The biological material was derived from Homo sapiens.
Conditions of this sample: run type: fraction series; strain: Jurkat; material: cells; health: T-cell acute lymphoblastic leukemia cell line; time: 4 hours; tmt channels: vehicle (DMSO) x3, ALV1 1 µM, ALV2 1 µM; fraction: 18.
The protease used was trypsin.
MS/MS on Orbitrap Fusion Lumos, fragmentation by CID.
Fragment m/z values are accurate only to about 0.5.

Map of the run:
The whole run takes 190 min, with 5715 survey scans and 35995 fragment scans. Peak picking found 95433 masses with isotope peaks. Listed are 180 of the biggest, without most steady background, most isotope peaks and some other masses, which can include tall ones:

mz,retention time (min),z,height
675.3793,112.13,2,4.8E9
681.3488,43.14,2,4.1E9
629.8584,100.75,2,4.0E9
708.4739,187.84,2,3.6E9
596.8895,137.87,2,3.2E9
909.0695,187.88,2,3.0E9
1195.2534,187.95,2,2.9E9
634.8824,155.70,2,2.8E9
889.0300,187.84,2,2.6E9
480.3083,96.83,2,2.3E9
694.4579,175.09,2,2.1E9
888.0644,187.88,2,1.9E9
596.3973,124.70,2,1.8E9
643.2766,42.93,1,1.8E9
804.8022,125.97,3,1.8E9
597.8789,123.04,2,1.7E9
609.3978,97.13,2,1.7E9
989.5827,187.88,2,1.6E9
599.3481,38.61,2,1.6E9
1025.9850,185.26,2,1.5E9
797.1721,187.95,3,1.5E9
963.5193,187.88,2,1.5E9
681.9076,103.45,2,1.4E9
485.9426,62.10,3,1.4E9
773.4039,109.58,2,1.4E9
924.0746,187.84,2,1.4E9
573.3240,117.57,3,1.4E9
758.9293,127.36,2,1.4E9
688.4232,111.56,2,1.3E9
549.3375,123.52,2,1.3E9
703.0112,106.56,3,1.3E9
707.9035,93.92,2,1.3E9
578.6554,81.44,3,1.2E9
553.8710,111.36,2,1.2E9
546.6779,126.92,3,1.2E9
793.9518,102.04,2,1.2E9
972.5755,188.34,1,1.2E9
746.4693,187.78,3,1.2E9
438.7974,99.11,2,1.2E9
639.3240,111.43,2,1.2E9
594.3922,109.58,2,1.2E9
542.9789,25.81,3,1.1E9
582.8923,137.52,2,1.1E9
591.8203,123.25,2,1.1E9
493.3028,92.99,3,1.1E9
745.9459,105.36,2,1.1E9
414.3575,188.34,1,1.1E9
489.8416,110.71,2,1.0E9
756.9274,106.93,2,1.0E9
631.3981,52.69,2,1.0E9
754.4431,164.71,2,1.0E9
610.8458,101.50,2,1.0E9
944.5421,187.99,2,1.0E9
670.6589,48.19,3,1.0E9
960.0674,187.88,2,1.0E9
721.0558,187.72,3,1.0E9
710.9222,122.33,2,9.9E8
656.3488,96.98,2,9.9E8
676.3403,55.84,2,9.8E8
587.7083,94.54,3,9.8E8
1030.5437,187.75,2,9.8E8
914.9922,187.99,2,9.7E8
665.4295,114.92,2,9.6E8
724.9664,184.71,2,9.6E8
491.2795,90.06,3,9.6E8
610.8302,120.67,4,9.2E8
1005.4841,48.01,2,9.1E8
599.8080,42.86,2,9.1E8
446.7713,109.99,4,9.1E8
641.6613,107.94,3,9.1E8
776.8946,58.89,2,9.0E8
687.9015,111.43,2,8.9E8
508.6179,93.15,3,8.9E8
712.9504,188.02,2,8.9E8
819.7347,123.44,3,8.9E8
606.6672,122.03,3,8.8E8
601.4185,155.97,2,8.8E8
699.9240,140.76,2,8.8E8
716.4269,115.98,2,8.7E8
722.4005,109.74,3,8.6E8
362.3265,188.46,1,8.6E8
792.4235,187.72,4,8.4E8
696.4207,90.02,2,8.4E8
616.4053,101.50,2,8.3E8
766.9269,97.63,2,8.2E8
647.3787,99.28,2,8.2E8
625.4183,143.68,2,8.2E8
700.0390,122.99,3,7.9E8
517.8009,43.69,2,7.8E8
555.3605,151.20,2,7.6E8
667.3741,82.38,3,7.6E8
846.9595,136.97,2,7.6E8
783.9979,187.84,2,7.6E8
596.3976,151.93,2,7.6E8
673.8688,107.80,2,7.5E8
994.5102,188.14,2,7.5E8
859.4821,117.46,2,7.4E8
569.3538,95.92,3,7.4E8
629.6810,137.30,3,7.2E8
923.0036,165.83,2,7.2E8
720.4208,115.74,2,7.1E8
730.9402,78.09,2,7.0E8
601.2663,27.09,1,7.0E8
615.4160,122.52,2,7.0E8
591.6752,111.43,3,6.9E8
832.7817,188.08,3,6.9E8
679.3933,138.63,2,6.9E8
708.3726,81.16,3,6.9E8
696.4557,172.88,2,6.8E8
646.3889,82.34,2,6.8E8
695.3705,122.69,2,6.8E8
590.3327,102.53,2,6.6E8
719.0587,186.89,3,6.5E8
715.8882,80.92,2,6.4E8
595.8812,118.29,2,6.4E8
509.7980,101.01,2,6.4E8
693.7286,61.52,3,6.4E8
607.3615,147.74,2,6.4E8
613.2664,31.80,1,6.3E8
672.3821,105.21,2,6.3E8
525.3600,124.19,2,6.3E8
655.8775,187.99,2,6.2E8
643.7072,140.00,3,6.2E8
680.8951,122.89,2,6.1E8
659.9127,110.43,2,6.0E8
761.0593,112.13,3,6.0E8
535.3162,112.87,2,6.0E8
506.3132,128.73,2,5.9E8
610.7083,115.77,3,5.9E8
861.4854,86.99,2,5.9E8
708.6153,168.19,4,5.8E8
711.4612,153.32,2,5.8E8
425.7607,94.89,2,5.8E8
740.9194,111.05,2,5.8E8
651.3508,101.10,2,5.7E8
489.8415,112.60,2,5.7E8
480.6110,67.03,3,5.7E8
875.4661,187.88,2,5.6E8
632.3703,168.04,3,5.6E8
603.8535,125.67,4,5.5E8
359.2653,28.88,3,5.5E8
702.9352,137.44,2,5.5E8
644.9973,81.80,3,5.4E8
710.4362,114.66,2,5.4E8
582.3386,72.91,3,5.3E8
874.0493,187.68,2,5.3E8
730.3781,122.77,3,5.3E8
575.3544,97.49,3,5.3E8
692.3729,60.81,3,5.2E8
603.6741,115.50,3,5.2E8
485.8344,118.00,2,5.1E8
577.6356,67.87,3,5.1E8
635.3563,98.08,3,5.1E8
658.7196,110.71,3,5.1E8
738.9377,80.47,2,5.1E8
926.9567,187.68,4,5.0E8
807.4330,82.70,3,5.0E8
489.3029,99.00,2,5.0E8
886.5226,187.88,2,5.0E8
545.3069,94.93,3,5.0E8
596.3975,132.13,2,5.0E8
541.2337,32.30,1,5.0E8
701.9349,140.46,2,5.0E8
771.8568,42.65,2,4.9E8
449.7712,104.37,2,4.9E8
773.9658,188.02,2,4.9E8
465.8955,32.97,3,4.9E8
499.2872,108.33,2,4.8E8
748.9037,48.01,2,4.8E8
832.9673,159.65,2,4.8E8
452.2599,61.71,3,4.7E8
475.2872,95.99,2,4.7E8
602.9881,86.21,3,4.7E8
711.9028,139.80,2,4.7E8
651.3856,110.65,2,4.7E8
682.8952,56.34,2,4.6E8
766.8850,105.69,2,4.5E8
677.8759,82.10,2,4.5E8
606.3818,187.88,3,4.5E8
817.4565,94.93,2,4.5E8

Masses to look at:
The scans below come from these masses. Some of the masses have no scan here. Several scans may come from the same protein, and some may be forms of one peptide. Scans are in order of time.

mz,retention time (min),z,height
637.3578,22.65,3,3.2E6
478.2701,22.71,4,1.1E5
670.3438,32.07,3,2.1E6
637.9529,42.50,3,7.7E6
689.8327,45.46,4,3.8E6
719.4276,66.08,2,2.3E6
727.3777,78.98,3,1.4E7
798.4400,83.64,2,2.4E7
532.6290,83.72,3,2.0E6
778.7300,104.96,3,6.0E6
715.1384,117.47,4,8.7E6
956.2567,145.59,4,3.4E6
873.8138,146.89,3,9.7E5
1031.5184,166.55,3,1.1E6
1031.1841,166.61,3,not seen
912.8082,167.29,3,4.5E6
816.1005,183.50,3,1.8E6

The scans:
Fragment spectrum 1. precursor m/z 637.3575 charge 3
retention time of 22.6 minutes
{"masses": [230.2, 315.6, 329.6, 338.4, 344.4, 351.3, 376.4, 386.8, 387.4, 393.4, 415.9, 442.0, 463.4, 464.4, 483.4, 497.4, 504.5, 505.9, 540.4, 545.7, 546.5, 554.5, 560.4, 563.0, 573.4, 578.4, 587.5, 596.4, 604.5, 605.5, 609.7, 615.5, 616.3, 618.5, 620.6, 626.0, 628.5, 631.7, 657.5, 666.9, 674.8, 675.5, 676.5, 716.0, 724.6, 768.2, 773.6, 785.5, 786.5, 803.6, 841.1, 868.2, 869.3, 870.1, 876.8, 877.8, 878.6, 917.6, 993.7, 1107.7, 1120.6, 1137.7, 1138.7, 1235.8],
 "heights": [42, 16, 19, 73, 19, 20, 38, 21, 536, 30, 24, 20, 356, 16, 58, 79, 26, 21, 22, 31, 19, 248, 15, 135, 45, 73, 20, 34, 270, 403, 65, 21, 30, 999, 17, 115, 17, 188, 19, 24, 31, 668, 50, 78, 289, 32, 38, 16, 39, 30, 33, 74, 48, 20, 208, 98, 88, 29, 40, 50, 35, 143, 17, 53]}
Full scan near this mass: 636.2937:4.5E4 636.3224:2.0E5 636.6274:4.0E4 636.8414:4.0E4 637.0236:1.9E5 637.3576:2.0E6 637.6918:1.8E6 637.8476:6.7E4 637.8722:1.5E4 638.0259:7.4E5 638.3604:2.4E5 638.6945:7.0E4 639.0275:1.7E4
Best hit: [TMT6plex]-K[TMT6plex]ADGYNQPDSK[TMT6plex] (very strong)
Source protein: Heterogeneous nuclear ribonucleoprotein R (HNRNPR, O43390) (or a close relative)
Identified fragments: 376.4 (y1+ +K[TMT6plex]); 463.4 (y2+ +S); 578.4 (y3+ +D); 675.5 (y4+ +P); 338.4 (y4++); 803.6 (y5+ +Q); 917.6 (y6+ +N); 1137.7 (y8+ +GY); 587.5 (b1+ +[TMT6plex]-K[TMT6plex]); 773.6 (b3+ +AD); 387.4 (b3++); 415.9 (b4++ +G); 993.7 (b5+ +Y); 497.4 (b5++); 1107.7 (b6+ +N); 554.5 (b6++); 1235.8 (b7+ +Q); 618.5 (b7++); 666.9 (b8++ +P); 724.6 (b9++ +D); 768.2 (b10++ +S); 786.5 (y5-NH3+); 393.4 (y5-H2O++); 1120.6 (y8-NH3+); 631.7 (prec-H2O+++); 464.4 (y2+ iso1); 676.5 (y4+ iso1); 1138.7 (y8+ iso1)

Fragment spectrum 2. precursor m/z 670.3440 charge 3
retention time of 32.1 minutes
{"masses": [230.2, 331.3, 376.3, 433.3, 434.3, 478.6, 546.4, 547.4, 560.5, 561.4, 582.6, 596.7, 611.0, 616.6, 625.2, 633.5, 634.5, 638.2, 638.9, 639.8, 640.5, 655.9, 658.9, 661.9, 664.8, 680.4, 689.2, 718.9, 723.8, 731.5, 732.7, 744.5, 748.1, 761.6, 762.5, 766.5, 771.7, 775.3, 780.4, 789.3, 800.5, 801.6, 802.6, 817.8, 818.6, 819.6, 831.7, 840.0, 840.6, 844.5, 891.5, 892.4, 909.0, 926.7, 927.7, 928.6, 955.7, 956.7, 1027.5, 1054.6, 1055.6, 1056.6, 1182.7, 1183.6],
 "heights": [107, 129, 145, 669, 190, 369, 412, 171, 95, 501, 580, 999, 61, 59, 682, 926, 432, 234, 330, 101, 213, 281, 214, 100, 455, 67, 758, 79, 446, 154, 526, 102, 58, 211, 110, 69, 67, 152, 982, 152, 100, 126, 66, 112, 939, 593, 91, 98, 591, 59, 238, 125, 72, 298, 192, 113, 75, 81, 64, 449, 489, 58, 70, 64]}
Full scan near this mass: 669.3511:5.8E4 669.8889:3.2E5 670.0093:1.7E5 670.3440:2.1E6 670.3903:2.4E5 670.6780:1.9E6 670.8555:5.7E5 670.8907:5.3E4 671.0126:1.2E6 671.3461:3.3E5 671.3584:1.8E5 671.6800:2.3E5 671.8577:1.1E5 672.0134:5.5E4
Best hit: [TMT6plex]-TPSSEC[Carbamidomethyl]YHGQSLGK[TMT6plex] (very strong)
Source protein: Protein Jade-3 (JADE3, Q92613)
Identified fragments: 376.3 (y1+ +K[TMT6plex]); 433.3 (y2+ +G); 546.4 (y3+ +L); 633.5 (y4+ +S); 761.6 (y5+ +Q); 818.6 (y6+ +G); 955.7 (y7+ +H); 478.6 (y7++); 748.1 (y11++); 840.0 (y13++ +PS); 331.3 (b1+ +[TMT6plex]-T); 731.5 (b5+); 891.5 (b6+ +C[Carbamidomethyl]); 1054.6 (b7+ +Y); 596.7 (b8++ +H); 625.2 (b9++ +G); 689.2 (b10++ +Q); 732.7 (b11++ +S); 789.3 (b12++ +L); 817.8 (b13++ +G); 744.5 (y5-NH3+); 800.5 (y6-H2O+); 801.6 (y6-NH3+); 664.8 (prec-H2O+++); 434.3 (y2+ iso1); 547.4 (y3+ iso1); 634.5 (y4+ iso1); 762.5 (y5+ iso1); 802.6 (y6-NH3+ iso1); 819.6 (y6+ iso1); 892.4 (b6+ iso1)

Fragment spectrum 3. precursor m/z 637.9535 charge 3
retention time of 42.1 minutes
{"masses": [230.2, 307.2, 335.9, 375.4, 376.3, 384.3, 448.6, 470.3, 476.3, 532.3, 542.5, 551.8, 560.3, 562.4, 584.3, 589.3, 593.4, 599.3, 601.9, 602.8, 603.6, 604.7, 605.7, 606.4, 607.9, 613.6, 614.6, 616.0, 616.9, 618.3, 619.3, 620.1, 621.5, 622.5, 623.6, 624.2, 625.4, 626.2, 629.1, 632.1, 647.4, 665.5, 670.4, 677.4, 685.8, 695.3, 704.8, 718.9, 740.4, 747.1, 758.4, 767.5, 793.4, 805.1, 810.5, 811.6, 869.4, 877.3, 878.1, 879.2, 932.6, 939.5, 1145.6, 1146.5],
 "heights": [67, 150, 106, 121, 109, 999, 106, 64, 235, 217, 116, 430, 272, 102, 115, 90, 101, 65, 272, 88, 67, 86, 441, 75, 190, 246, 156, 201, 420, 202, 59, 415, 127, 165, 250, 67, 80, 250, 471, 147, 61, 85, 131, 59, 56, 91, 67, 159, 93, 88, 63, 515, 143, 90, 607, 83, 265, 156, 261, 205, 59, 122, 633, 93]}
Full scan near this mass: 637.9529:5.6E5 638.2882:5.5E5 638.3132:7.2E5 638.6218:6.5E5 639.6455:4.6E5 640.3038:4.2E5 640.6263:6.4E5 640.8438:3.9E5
Best hit: [TMT6plex]-SSQYDYGDPGHWDR (very strong)
Source protein: Protein transport protein Sec16A (SEC16A, O15027)
Identified fragments: 476.3 (y3+ +WDR); 307.2 (y4++ +H); 670.4 (y5+ +G); 335.9 (y5++); 767.5 (y6+ +P); 384.3 (y6++); 939.5 (y8+ +GD); 470.3 (y8++); 551.8 (y9++ +Y); 532.3 (b3+ +[TMT6plex]-SSQ); 695.3 (b4+ +Y); 810.5 (b5+ +D); 1145.6 (b8+ +YGD); 718.9 (b11++ +PGH); 869.4 (b13++ +WD); 677.4 (b4-H2O+); 793.4 (b5-NH3+); 632.1 (prec-H2O+++); 811.6 (b5+ iso1); 1146.5 (b8+ iso1)

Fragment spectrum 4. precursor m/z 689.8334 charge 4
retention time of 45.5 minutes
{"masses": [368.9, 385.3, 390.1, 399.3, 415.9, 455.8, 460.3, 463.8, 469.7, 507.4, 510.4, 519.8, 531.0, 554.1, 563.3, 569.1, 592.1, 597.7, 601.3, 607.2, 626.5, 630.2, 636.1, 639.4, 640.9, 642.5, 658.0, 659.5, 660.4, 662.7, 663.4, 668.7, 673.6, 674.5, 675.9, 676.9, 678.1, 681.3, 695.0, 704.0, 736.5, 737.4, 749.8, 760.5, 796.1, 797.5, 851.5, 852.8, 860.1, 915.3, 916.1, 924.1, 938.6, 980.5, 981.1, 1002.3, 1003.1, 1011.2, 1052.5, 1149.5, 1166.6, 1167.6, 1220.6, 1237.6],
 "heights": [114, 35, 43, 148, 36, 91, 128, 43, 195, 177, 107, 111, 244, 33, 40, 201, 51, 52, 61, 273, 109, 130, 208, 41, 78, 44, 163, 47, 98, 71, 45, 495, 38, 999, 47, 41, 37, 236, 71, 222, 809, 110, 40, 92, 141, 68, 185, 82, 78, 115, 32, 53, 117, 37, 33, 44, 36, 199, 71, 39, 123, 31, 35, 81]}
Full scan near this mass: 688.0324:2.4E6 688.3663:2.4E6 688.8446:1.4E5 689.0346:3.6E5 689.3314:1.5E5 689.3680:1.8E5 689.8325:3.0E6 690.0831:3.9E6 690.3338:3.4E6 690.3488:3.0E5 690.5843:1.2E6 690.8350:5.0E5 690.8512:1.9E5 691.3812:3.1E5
Best hit: [TMT6plex]-DEVSHLQSGSHLANNSDPESTFR (very strong)
Source protein: Protein transport protein Sec16A (SEC16A, O15027)
Identified fragments: 510.4 (y4+); 639.4 (y5+ +E); 736.5 (y6+ +P); 368.9 (y6++); 851.5 (y7+ +D); 938.6 (y8+ +S); 1052.5 (y9+ +N); 1166.6 (y10+ +N); 1237.6 (y11+ +A); 675.9 (y12++ +L); 860.1 (y16++); 924.1 (y17++ +Q); 980.5 (y18++ +L); 660.4 (b4+); 797.5 (b5+ +H); 399.3 (b5++); 455.8 (b6++ +L); 704.0 (b11++); 760.5 (b12++ +L); 796.1 (b13++ +A); 852.8 (b14++ +N); 607.2 (b15+++ +N); 1011.2 (b17++ +SD); 674.5 (b17+++); 1149.5 (y10-NH3+); 1220.6 (y11-NH3+); 642.5 (b4-H2O+); 469.7 (y8++ or b11+++); 519.8 (b7++ or y14-H2O+++); 737.4 (y6+ iso1)

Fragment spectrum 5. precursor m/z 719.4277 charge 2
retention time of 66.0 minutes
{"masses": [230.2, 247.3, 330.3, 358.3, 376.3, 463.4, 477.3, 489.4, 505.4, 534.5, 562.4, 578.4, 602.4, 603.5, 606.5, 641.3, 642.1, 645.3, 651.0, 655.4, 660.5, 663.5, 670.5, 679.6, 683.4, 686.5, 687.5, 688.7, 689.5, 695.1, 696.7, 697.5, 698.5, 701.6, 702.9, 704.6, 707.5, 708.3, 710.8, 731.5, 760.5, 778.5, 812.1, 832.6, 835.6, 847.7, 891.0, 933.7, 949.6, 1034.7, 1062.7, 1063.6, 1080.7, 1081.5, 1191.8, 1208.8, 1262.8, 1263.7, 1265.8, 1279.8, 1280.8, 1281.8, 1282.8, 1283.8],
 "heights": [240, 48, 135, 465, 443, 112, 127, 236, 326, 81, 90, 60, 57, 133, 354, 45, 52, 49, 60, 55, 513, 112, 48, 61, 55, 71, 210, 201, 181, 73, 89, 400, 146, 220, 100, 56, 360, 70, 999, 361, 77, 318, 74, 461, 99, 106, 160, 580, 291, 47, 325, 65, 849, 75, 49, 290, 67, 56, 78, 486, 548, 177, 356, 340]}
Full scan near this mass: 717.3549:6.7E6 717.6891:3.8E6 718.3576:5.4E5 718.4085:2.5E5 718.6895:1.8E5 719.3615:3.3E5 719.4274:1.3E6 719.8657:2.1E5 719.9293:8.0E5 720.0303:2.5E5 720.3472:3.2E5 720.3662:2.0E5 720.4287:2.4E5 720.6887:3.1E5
Best hit: [TMT6plex]-QFTTAGNLK[TMT6plex] (very strong)
Source protein: Zinc finger protein 410 (ZNF410, Q86VK4)
Identified fragments: 376.3 (y1+ +K[TMT6plex]); 489.4 (y2+ +L); 603.5 (y3+ +N); 660.5 (y4+ +G); 731.5 (y5+ +A); 832.6 (y6+ +T); 933.7 (y7+ +T); 1080.7 (y8+ +F); 358.3 (b1+ +[TMT6plex]-Q); 505.4 (b2+ +F); 606.5 (b3+ +T); 707.5 (b4+ +T); 778.5 (b5+ +A); 835.6 (b6+ +G); 949.6 (b7+ +N); 1062.7 (b8+ +L); 760.5 (b5-H2O+); 330.3 (a1+); 477.3 (a2+); 578.4 (a3+); 1034.7 (a8+); 710.8 (prec-H2O++); 1081.5 (y8+ iso1)

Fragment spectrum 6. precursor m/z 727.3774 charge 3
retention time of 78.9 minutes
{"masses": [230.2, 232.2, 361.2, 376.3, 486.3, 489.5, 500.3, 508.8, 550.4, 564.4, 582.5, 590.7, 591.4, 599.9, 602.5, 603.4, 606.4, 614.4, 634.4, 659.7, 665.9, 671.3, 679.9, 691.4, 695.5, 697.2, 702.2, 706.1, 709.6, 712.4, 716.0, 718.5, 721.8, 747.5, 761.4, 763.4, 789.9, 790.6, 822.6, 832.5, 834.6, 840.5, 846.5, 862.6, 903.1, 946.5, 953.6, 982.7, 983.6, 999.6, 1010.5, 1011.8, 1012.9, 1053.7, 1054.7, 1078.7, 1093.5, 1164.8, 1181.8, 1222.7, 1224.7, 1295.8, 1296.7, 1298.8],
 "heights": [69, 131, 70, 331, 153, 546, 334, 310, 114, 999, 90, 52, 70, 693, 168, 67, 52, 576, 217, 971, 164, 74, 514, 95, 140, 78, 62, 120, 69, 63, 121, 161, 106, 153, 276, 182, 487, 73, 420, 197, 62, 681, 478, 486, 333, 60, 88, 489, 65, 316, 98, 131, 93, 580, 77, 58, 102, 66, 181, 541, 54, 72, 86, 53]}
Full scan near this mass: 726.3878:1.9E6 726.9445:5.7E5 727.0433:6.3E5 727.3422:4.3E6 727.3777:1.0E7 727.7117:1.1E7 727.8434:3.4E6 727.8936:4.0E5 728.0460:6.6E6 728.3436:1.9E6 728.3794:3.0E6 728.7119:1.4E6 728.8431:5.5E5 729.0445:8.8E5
Best hit: [TMT6plex]-C[Carbamidomethyl]NVC[Carbamidomethyl]VHQAC[Carbamidomethyl]YGILK[TMT6plex] (very strong)
Source protein: Protein Jade-3 (JADE3, Q92613) (or a close relative)
Identified fragments: 376.3 (y1+ +K[TMT6plex]); 489.5 (y2+ +L); 602.5 (y3+ +I); 822.6 (y5+ +YG); 982.7 (y6+ +C[Carbamidomethyl]); 1053.7 (y7+ +A); 1181.8 (y8+ +Q); 709.6 (y10++ +VH); 763.4 (b4+); 862.6 (b5+ +V); 999.6 (b6+ +H); 500.3 (b6++); 564.4 (b7++ +Q); 599.9 (b8++ +A); 679.9 (b9++ +C[Carbamidomethyl]); 761.4 (b10++ +Y); 846.5 (b12++ +GI); 903.1 (b13++ +L); 1164.8 (y8-NH3+); 486.3 (b2-H2O+); 834.6 (a5+); 659.7 (y4+ or y9++); 789.9 (b11++ or y11++); 721.8 (prec-H2O+++); 983.6 (y6+ iso1); 1054.7 (y7+ iso1)

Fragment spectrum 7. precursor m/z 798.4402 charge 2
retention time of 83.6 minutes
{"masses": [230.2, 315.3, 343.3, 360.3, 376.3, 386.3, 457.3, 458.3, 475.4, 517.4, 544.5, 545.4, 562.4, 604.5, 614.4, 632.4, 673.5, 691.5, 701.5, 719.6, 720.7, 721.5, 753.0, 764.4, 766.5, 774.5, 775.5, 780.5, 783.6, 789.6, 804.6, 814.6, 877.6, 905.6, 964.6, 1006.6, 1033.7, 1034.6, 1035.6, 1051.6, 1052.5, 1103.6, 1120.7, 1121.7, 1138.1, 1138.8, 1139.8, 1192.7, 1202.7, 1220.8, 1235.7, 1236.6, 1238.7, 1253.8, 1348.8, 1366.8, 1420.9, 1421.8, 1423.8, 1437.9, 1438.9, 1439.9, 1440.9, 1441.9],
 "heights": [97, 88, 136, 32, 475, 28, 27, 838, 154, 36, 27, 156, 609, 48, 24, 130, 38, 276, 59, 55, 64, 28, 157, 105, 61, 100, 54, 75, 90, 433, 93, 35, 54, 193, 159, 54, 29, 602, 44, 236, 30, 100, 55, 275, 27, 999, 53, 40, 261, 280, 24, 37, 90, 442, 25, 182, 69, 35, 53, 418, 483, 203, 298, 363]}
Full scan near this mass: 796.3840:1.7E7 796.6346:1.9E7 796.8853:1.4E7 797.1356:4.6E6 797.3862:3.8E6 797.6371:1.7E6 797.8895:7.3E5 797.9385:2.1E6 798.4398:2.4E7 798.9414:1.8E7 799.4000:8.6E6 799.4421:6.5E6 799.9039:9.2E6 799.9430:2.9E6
Best hit: [TMT6plex]-LDSSC[Carbamidomethyl]LESVK[TMT6plex] (very strong)
Source protein: Denticleless protein homolog (DTL, Q9NZJ0)
Identified fragments: 376.3 (y1+ +K[TMT6plex]); 475.4 (y2+ +V); 562.4 (y3+ +S); 691.5 (y4+ +E); 804.6 (y5+ +L); 964.6 (y6+ +C[Carbamidomethyl]); 1051.6 (y7+ +S); 1138.8 (y8+ +S); 1253.8 (y9+ +D); 343.3 (b1+ +[TMT6plex]-L); 458.3 (b2+ +D); 545.4 (b3+ +S); 632.4 (b4+ +S); 905.6 (b6+ +C[Carbamidomethyl]L); 1034.6 (b7+ +E); 1220.8 (b9+ +SV); 544.5 (y3-H2O+); 673.5 (y4-H2O+); 1033.7 (y7-H2O+); 1120.7 (y8-H2O+); 1235.7 (y9-H2O+); 1236.6 (y9-NH3+); 614.4 (b4-H2O+); 774.5 (b5-H2O+); 1103.6 (b8-H2O+); 1202.7 (b9-H2O+); 315.3 (a1+); 517.4 (a3+); 604.5 (a4+); 764.4 (a5+); 877.6 (a6+); 1006.6 (a7+); 1192.7 (a9+); 1121.7 (b8+ or y8-NH3+); 789.6 (prec-H2O++); 1035.6 (b7+ iso1); 1052.5 (y7+ iso1); 1139.8 (y8+ iso1)

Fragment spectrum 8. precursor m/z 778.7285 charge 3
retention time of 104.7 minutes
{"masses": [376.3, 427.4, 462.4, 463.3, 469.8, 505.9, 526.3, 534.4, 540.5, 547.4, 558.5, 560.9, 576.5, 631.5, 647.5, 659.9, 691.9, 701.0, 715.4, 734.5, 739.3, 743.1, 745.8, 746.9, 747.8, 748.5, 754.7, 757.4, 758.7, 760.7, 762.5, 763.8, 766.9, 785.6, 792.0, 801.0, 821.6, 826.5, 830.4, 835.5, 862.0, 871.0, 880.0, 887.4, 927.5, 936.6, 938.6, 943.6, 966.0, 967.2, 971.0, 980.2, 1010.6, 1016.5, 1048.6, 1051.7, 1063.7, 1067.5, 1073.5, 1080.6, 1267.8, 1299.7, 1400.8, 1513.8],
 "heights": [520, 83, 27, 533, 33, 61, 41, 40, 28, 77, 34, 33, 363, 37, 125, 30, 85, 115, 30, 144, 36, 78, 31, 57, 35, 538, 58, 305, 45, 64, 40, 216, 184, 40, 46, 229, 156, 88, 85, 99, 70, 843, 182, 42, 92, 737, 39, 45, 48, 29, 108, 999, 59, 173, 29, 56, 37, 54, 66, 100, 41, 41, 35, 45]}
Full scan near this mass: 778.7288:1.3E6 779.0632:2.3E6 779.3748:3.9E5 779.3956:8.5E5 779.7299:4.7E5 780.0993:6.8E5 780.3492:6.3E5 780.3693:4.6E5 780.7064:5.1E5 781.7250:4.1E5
Best hit: [TMT6plex]-DSDPADGEGPETLSSALSK[TMT6plex] (very strong)
Source protein: Histone-lysine N-methyltransferase SETD5 (SETD5, Q9C0A6)
Identified fragments: 376.3 (y1+ +K[TMT6plex]); 463.3 (y2+ +S); 576.5 (y3+ +L); 647.5 (y4+ +A); 734.5 (y5+ +S); 821.6 (y6+ +S); 631.5 (y10++); 659.9 (y11++ +G); 547.4 (b3+ +[TMT6plex]-DSD); 715.4 (b5+ +PA); 830.4 (b6+ +D); 887.4 (b7+ +G); 1016.5 (b8+ +E); 1073.5 (b9+ +G); 1299.7 (b11+ +PE); 1400.8 (b12+ +T); 701.0 (b12++); 1513.8 (b13+ +L); 757.4 (b13++); 801.0 (b14++ +S); 880.0 (b16++ +SA); 936.6 (b17++ +L); 980.2 (b18++ +S); 558.5 (y3-H2O+); 691.9 (b12-H2O++); 748.5 (b13-H2O++); 792.0 (b14-H2O++); 835.5 (b15-H2O++); 871.0 (b16-H2O++); 927.5 (b17-H2O++); 971.0 (b18-H2O++)

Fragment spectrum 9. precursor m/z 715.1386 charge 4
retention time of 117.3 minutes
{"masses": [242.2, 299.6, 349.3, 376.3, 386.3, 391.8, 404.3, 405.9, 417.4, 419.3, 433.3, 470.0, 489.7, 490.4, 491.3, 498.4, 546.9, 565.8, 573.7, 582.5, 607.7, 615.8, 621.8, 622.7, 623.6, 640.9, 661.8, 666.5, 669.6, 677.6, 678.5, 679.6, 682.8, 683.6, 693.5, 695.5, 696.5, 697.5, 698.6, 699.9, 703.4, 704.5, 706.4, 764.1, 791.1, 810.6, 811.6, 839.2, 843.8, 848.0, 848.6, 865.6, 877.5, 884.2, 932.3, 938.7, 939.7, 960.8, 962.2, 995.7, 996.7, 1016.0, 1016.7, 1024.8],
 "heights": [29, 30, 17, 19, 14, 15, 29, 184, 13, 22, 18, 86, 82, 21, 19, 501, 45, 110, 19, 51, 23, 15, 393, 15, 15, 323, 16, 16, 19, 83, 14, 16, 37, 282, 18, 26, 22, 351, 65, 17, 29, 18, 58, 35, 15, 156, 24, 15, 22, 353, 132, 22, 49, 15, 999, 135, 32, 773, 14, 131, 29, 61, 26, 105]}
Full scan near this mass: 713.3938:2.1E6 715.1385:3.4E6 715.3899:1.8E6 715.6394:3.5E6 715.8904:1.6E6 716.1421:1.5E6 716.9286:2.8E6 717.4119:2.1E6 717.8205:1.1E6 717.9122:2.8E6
Best hit: [TMT6plex]-SSPPVLQGPAPAGFSQHPGLLVPHTH (strong)
Source protein: Protein transport protein Sec16A (SEC16A, O15027)
Identified fragments: 703.4 (y6+); 764.1 (y14++); 565.8 (y16+++ +PA); 932.3 (y18++ +PA); 621.8 (y18+++); 960.8 (y19++ +G); 640.9 (y19+++); 1024.8 (y20++ +Q); 683.6 (y20+++); 404.3 (b2+ +[TMT6plex]-SS); 697.5 (b5+ +PPV); 810.6 (b6+ +L); 405.9 (b6++); 938.7 (b7+ +Q); 470.0 (b7++); 995.7 (b8+ +G); 498.4 (b8++); 677.6 (y20-H2O+++); 848.0 (y16++ or y25+++); 698.6 (b5+ iso1); 811.6 (b6+ iso1); 939.7 (b7+ iso1); 996.7 (b8+ iso1)

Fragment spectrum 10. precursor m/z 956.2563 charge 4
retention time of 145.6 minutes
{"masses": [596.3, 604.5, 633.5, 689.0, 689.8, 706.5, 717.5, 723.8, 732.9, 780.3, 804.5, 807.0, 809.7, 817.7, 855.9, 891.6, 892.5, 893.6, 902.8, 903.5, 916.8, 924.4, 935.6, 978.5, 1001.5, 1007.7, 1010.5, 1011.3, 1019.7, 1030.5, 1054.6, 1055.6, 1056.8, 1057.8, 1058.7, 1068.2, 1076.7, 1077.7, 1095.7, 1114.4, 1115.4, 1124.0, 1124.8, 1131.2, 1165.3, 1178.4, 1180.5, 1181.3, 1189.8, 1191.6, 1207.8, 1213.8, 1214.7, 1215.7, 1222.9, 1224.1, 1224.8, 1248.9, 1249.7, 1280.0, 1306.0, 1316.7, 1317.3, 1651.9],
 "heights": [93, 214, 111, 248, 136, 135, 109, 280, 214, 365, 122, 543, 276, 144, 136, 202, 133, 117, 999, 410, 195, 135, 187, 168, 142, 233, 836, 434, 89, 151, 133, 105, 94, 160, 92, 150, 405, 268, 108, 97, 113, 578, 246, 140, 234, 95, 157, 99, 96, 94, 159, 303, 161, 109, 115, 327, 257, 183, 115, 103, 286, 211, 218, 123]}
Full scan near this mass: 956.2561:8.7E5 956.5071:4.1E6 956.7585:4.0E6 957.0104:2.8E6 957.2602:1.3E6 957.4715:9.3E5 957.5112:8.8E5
Relative to scan 2, this peptide measures about 1812.99 Da heavier. Recurring here: scan 2's b7+, b8++, b10++ and b13++.
Best hit: [TMT6plex]-TPSSEC[Carbamidomethyl]YHGQSLGK[Acetyl]PLVLQAALHGQSSIGNGK[TMT6plex] (moderate)
Source protein: Protein Jade-3 (JADE3, Q92613), if the peptide is right
Identified fragments: 604.5 (y4+); 717.5 (y5+ +I); 804.5 (y6+ +S); 891.6 (y7+ +S); 1019.7 (y8+ +Q); 1076.7 (y9+ +G); 1213.8 (y10+ +H); 1010.5 (y18++); 1124.0 (y20++ +GK[Acetyl]); 1180.5 (y21++ +L); 1224.1 (y22++ +S); 1316.7 (y24++ +GQ); 1054.6 (b7+); 1191.6 (b8+ +H); 596.3 (b8++); 689.0 (b10++ +GQ); 817.7 (b13++ +SLG); 902.8 (b14++ +K[Acetyl]); 1007.7 (b16++ +PL); 1248.9 (b21++); 892.5 (y7+ iso1); 1055.6 (b7+ iso1); 1077.7 (y9+ iso1); 1214.7 (y10+ iso1)

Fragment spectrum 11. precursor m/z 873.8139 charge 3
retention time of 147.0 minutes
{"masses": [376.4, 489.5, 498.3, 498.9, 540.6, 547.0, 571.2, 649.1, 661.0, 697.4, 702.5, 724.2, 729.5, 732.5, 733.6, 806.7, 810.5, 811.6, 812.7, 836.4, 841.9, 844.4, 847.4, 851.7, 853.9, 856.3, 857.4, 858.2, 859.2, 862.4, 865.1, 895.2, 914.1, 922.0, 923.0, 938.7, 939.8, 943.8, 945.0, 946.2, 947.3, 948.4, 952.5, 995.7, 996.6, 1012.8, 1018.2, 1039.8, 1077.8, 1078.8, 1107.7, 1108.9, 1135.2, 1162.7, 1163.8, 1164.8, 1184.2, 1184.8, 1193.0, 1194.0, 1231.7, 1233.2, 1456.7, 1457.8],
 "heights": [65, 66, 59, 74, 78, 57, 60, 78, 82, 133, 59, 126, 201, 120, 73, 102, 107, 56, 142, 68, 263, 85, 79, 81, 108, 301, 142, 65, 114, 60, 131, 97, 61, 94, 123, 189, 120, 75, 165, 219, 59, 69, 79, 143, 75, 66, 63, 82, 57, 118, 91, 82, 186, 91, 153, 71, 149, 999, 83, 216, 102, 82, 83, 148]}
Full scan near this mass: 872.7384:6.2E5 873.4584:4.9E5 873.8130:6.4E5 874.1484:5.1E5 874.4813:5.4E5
Against scan 9, this peptide measures about 238.11 Da lighter. Recurring here: that scan's b5+, b6+, b7+ and b8+. Moved by the same mass, divided by the ion's charge: scan 9's y19++ to 841.9 (y17++ here).
Best hit: [TMT6plex]-SSPPVLQGPAPAGFSQHPGLLVPH (strong)
Source protein: Protein transport protein Sec16A (SEC16A, O15027)
Identified fragments: 732.5 (y7+); 1231.7 (y11+); 1456.7 (y14+ +PAG); 841.9 (y17++ +GPA); 697.4 (b5+); 810.5 (b6+ +L); 938.7 (b7+ +Q); 995.7 (b8+ +G); 1163.8 (b10+ +PA); 1184.2 (b22++); 1012.8 (b19-H2O++); 376.4 (a2+); 733.6 (y7+ iso1); 811.6 (b6+ iso1); 939.8 (b7+ iso1); 996.6 (b8+ iso1); 1164.8 (b10+ iso1)

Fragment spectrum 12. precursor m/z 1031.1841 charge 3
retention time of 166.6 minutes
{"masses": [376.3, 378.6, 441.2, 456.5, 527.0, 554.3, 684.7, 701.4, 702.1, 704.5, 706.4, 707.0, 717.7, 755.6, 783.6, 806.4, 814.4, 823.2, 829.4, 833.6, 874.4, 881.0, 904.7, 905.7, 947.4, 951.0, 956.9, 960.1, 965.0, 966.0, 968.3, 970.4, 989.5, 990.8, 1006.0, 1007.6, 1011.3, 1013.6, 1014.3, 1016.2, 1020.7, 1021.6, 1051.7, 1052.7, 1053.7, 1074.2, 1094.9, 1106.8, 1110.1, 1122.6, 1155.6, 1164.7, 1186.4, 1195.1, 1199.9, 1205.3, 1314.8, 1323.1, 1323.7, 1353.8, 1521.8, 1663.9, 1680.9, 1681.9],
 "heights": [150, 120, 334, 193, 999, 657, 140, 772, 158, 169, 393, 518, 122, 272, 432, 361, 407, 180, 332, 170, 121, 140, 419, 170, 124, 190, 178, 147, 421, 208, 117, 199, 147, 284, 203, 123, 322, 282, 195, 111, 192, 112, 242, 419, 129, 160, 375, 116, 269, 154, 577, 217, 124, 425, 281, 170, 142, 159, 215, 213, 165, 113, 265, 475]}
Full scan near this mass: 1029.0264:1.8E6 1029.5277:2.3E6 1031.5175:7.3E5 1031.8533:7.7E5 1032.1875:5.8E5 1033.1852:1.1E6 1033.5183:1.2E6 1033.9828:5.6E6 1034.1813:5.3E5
Best hit: [TMT6plex]-RSPNVPGDFPDC[Carbamidomethyl]PAGMLFAEEQAK[TMT6plex] (very strong)
Source protein: Ribonucleases P/MRP protein subunit POP1 (POP1, Q99575)
Identified fragments: 376.3 (y1+ +K[TMT6plex]); 704.5 (y4+ +EQA); 833.6 (y5+ +E); 904.7 (y6+ +A); 1051.7 (y7+ +F); 1164.7 (y8+ +L); 1680.9 (y13+); 947.4 (y15++ +PD); 1020.7 (y16++ +F); 1106.8 (y18++ +GD); 1353.8 (y23++); 684.7 (b4+); 783.6 (b5+ +V); 441.2 (b6++ +P); 1052.7 (b8+ +GD); 527.0 (b8++); 1199.9 (b9+ +F); 706.4 (b11++ +PD); 1094.9 (b18++); 1323.1 (b22++); 1663.9 (y13-NH3+); 456.5 (b2-NH3+); 755.6 (a5+); 905.7 (y6+ iso1); 1053.7 (b8+ iso1)

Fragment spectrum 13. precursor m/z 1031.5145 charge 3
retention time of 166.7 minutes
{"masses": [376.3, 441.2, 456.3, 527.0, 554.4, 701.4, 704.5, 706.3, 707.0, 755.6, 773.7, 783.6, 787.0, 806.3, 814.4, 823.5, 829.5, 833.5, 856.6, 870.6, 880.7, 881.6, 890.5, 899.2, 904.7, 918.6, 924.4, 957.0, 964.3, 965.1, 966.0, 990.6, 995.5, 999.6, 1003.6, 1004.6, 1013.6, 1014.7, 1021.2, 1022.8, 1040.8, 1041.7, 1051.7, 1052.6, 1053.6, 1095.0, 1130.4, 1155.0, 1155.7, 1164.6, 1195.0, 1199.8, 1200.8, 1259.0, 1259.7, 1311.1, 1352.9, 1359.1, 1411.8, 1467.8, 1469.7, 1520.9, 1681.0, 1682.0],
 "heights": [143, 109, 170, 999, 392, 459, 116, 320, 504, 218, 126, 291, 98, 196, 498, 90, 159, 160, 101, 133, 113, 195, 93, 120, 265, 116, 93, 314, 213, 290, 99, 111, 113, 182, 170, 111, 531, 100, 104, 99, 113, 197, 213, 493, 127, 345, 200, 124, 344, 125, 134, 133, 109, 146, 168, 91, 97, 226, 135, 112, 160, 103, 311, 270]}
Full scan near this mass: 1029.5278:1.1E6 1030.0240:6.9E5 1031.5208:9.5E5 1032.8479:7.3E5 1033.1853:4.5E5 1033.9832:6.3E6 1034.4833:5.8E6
Compared with scan 12, the neutral mass is about 0.99 Da heavier. Recurring here: that scan's b18++, y1+, y4+, y5+, y6+, y7+, y8+ and y13+.
Best hit: [TMT6plex]-RSPN[Deamidated]VPGDFPDC[Carbamidomethyl]PAGMLFAEEQAK[TMT6plex] (strong)
Source protein: Ribonucleases P/MRP protein subunit POP1 (POP1, Q99575)
Identified fragments: 376.3 (y1+ +K[TMT6plex]); 704.5 (y4+ +EQA); 833.5 (y5+ +E); 904.7 (y6+ +A); 1051.7 (y7+ +F); 1164.6 (y8+ +L); 1352.9 (y10+ +GM); 1520.9 (y12+ +PA); 1681.0 (y13+ +C[Carbamidomethyl]); 1155.0 (y19++); 1311.1 (y22++ +PN[Deamidated]V); 881.6 (b6+); 707.0 (b11++); 787.0 (b12++ +C[Carbamidomethyl]); 965.1 (b16++); 1095.0 (b18++ +LF); 1259.7 (b21++ +AEE); 1359.1 (b23++ +QA); 456.3 (b2-NH3+); 1682.0 (y13+ iso1)

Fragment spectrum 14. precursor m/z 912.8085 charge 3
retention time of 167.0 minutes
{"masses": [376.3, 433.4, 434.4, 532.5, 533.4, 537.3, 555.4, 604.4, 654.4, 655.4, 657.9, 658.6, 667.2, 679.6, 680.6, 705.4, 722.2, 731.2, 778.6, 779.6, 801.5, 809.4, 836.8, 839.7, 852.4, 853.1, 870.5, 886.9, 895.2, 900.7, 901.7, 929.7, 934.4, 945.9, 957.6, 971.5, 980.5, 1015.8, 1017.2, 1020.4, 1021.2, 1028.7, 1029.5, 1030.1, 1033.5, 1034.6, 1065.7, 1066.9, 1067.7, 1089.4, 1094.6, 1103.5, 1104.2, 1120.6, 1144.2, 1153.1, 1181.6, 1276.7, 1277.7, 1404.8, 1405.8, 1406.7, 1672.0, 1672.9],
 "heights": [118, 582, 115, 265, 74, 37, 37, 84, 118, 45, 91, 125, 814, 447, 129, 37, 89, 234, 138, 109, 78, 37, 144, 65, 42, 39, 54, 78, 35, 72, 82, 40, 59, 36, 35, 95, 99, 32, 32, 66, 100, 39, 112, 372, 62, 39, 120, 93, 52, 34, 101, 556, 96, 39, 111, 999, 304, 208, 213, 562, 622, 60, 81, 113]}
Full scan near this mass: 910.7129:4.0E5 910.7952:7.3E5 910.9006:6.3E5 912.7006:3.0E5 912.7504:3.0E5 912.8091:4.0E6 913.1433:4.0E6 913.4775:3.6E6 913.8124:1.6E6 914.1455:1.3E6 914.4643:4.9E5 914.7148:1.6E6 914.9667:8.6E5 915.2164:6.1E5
Best hit: YGGPPPDSVYSGVQPGIGTEVFVGK[TMT6plex] (very strong)
Source protein: Heterogeneous nuclear ribonucleoprotein R (HNRNPR, O43390)
Identified fragments: 376.3 (y1+ +K[TMT6plex]); 433.4 (y2+ +G); 532.5 (y3+ +V); 679.6 (y4+ +F); 778.6 (y5+ +V); 1065.7 (y8+ +GTE); 667.2 (y11++ +PGI); 731.2 (y12++ +Q); 870.5 (b9+); 1033.5 (b10+ +Y); 1120.6 (b11+ +S); 1276.7 (b13+ +GV); 1404.8 (b14+ +Q); 1672.0 (b17+ +PGI); 836.8 (b17++); 1029.5 (b21++); 1103.5 (b22++ +F); 722.2 (y12-H2O++); 434.4 (y2+ iso1); 680.6 (y4+ iso1); 1034.6 (b10+ iso1); 1066.9 (y8+ iso1)

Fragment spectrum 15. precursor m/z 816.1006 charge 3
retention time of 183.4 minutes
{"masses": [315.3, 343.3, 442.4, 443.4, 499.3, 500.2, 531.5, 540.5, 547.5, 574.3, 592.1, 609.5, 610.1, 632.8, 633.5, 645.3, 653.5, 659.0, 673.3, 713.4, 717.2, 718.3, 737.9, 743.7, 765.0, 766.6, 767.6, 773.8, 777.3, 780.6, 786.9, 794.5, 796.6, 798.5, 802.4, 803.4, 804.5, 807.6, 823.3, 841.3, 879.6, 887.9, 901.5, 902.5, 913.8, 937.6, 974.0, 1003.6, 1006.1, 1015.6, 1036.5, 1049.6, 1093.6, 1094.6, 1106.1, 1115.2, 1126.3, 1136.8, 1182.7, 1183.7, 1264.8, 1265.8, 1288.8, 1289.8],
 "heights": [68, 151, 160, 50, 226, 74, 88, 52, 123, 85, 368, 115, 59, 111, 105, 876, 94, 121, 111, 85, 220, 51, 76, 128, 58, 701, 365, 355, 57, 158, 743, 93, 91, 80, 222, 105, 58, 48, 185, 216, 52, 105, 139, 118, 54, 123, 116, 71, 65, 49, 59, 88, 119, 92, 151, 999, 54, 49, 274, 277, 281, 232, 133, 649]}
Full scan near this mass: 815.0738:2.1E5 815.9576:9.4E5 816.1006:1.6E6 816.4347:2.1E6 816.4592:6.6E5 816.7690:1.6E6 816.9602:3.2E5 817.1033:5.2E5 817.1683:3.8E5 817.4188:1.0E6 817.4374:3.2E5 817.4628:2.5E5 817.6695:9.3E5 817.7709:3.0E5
Best hit: [TMT6plex]-VIPNLPSEGQPALVEVHSMEA (strong)
Source protein: Protein transport protein Sec16A (SEC16A, O15027)
Identified fragments: 574.3 (y5+); 673.3 (y6+ +V); 802.4 (y7+ +E); 901.5 (y8+ +V); 1182.7 (y11+ +PAL); 592.1 (y11++); 841.3 (y16++); 442.4 (b2+ +[TMT6plex]-VI); 653.5 (b4+ +PN); 766.6 (b5+ +L); 540.5 (b8++ +PSE); 1136.8 (b9+ +G); 1264.8 (b10+ +Q); 717.2 (b12++ +PA); 773.8 (b13++ +L); 823.3 (b14++ +V); 887.9 (b15++ +E); 443.4 (b2+ iso1); 767.6 (b5+ iso1); 803.4 (y7+ iso1); 1265.8 (b10+ iso1)

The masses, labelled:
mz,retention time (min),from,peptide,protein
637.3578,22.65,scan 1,[TMT6plex]-K[TMT6plex]ADGYNQPDSK[TMT6plex],HNRNPR (or a close relative)
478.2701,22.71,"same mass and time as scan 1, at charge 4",[TMT6plex]-K[TMT6plex]ADGYNQPDSK[TMT6plex],HNRNPR (or a close relative)
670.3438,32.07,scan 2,[TMT6plex]-TPSSEC[Carbamidomethyl]YHGQSLGK[TMT6plex],JADE3
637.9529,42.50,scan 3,[TMT6plex]-SSQYDYGDPGHWDR,SEC16A
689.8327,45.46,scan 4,[TMT6plex]-DEVSHLQSGSHLANNSDPESTFR,SEC16A
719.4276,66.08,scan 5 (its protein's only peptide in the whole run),[TMT6plex]-QFTTAGNLK[TMT6plex],ZNF410 (rests on one peptide)
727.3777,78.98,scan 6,[TMT6plex]-C[Carbamidomethyl]NVC[Carbamidomethyl]VHQAC[Carbamidomethyl]YGILK[TMT6plex],JADE3 (or a close relative)
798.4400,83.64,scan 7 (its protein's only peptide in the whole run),[TMT6plex]-LDSSC[Carbamidomethyl]LESVK[TMT6plex],DTL (rests on one peptide)
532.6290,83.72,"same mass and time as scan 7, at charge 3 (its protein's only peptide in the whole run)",[TMT6plex]-LDSSC[Carbamidomethyl]LESVK[TMT6plex],DTL (rests on one peptide)
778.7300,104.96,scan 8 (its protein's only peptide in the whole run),[TMT6plex]-DSDPADGEGPETLSSALSK[TMT6plex],SETD5 (rests on one peptide)
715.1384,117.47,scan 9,[TMT6plex]-SSPPVLQGPAPAGFSQHPGLLVPHTH,SEC16A
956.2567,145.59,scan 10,[TMT6plex]-TPSSEC[Carbamidomethyl]YHGQSLGK[Acetyl]PLVLQAALHGQSSIGNGK[TMT6plex] (uncertain),"JADE3, if the peptide is right"
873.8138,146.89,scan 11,[TMT6plex]-SSPPVLQGPAPAGFSQHPGLLVPH,SEC16A
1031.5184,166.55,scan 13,[TMT6plex]-RSPN[Deamidated]VPGDFPDC[Carbamidomethyl]PAGMLFAEEQAK[TMT6plex],POP1
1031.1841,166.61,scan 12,[TMT6plex]-RSPNVPGDFPDC[Carbamidomethyl]PAGMLFAEEQAK[TMT6plex],POP1
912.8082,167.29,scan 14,YGGPPPDSVYSGVQPGIGTEVFVGK[TMT6plex],HNRNPR
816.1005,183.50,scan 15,[TMT6plex]-VIPNLPSEGQPALVEVHSMEA,SEC16A

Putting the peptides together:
- Scans 1 and 14: 2 peptides of Heterogeneous nuclear ribonucleoprotein R (HNRNPR, O43390). These scans cover residues 147-171 and 574-584 of its 633 residues. 1 of the peptides could also come from a close relative.
- Scans 2 and 6: 2 peptides of Protein Jade-3 (JADE3, Q92613). These scans cover residues 223-236 and 625-638 of its 823 residues. 1 of the peptides could also come from a close relative. Scan 10 may belong here too.
- Scans 3, 4, 9, 11 and 15: 5 peptides of Protein transport protein Sec16A (SEC16A, O15027). These scans cover residues 73-98, 281-303, 1261-1274 and 1463-1483 of its 2357 residues.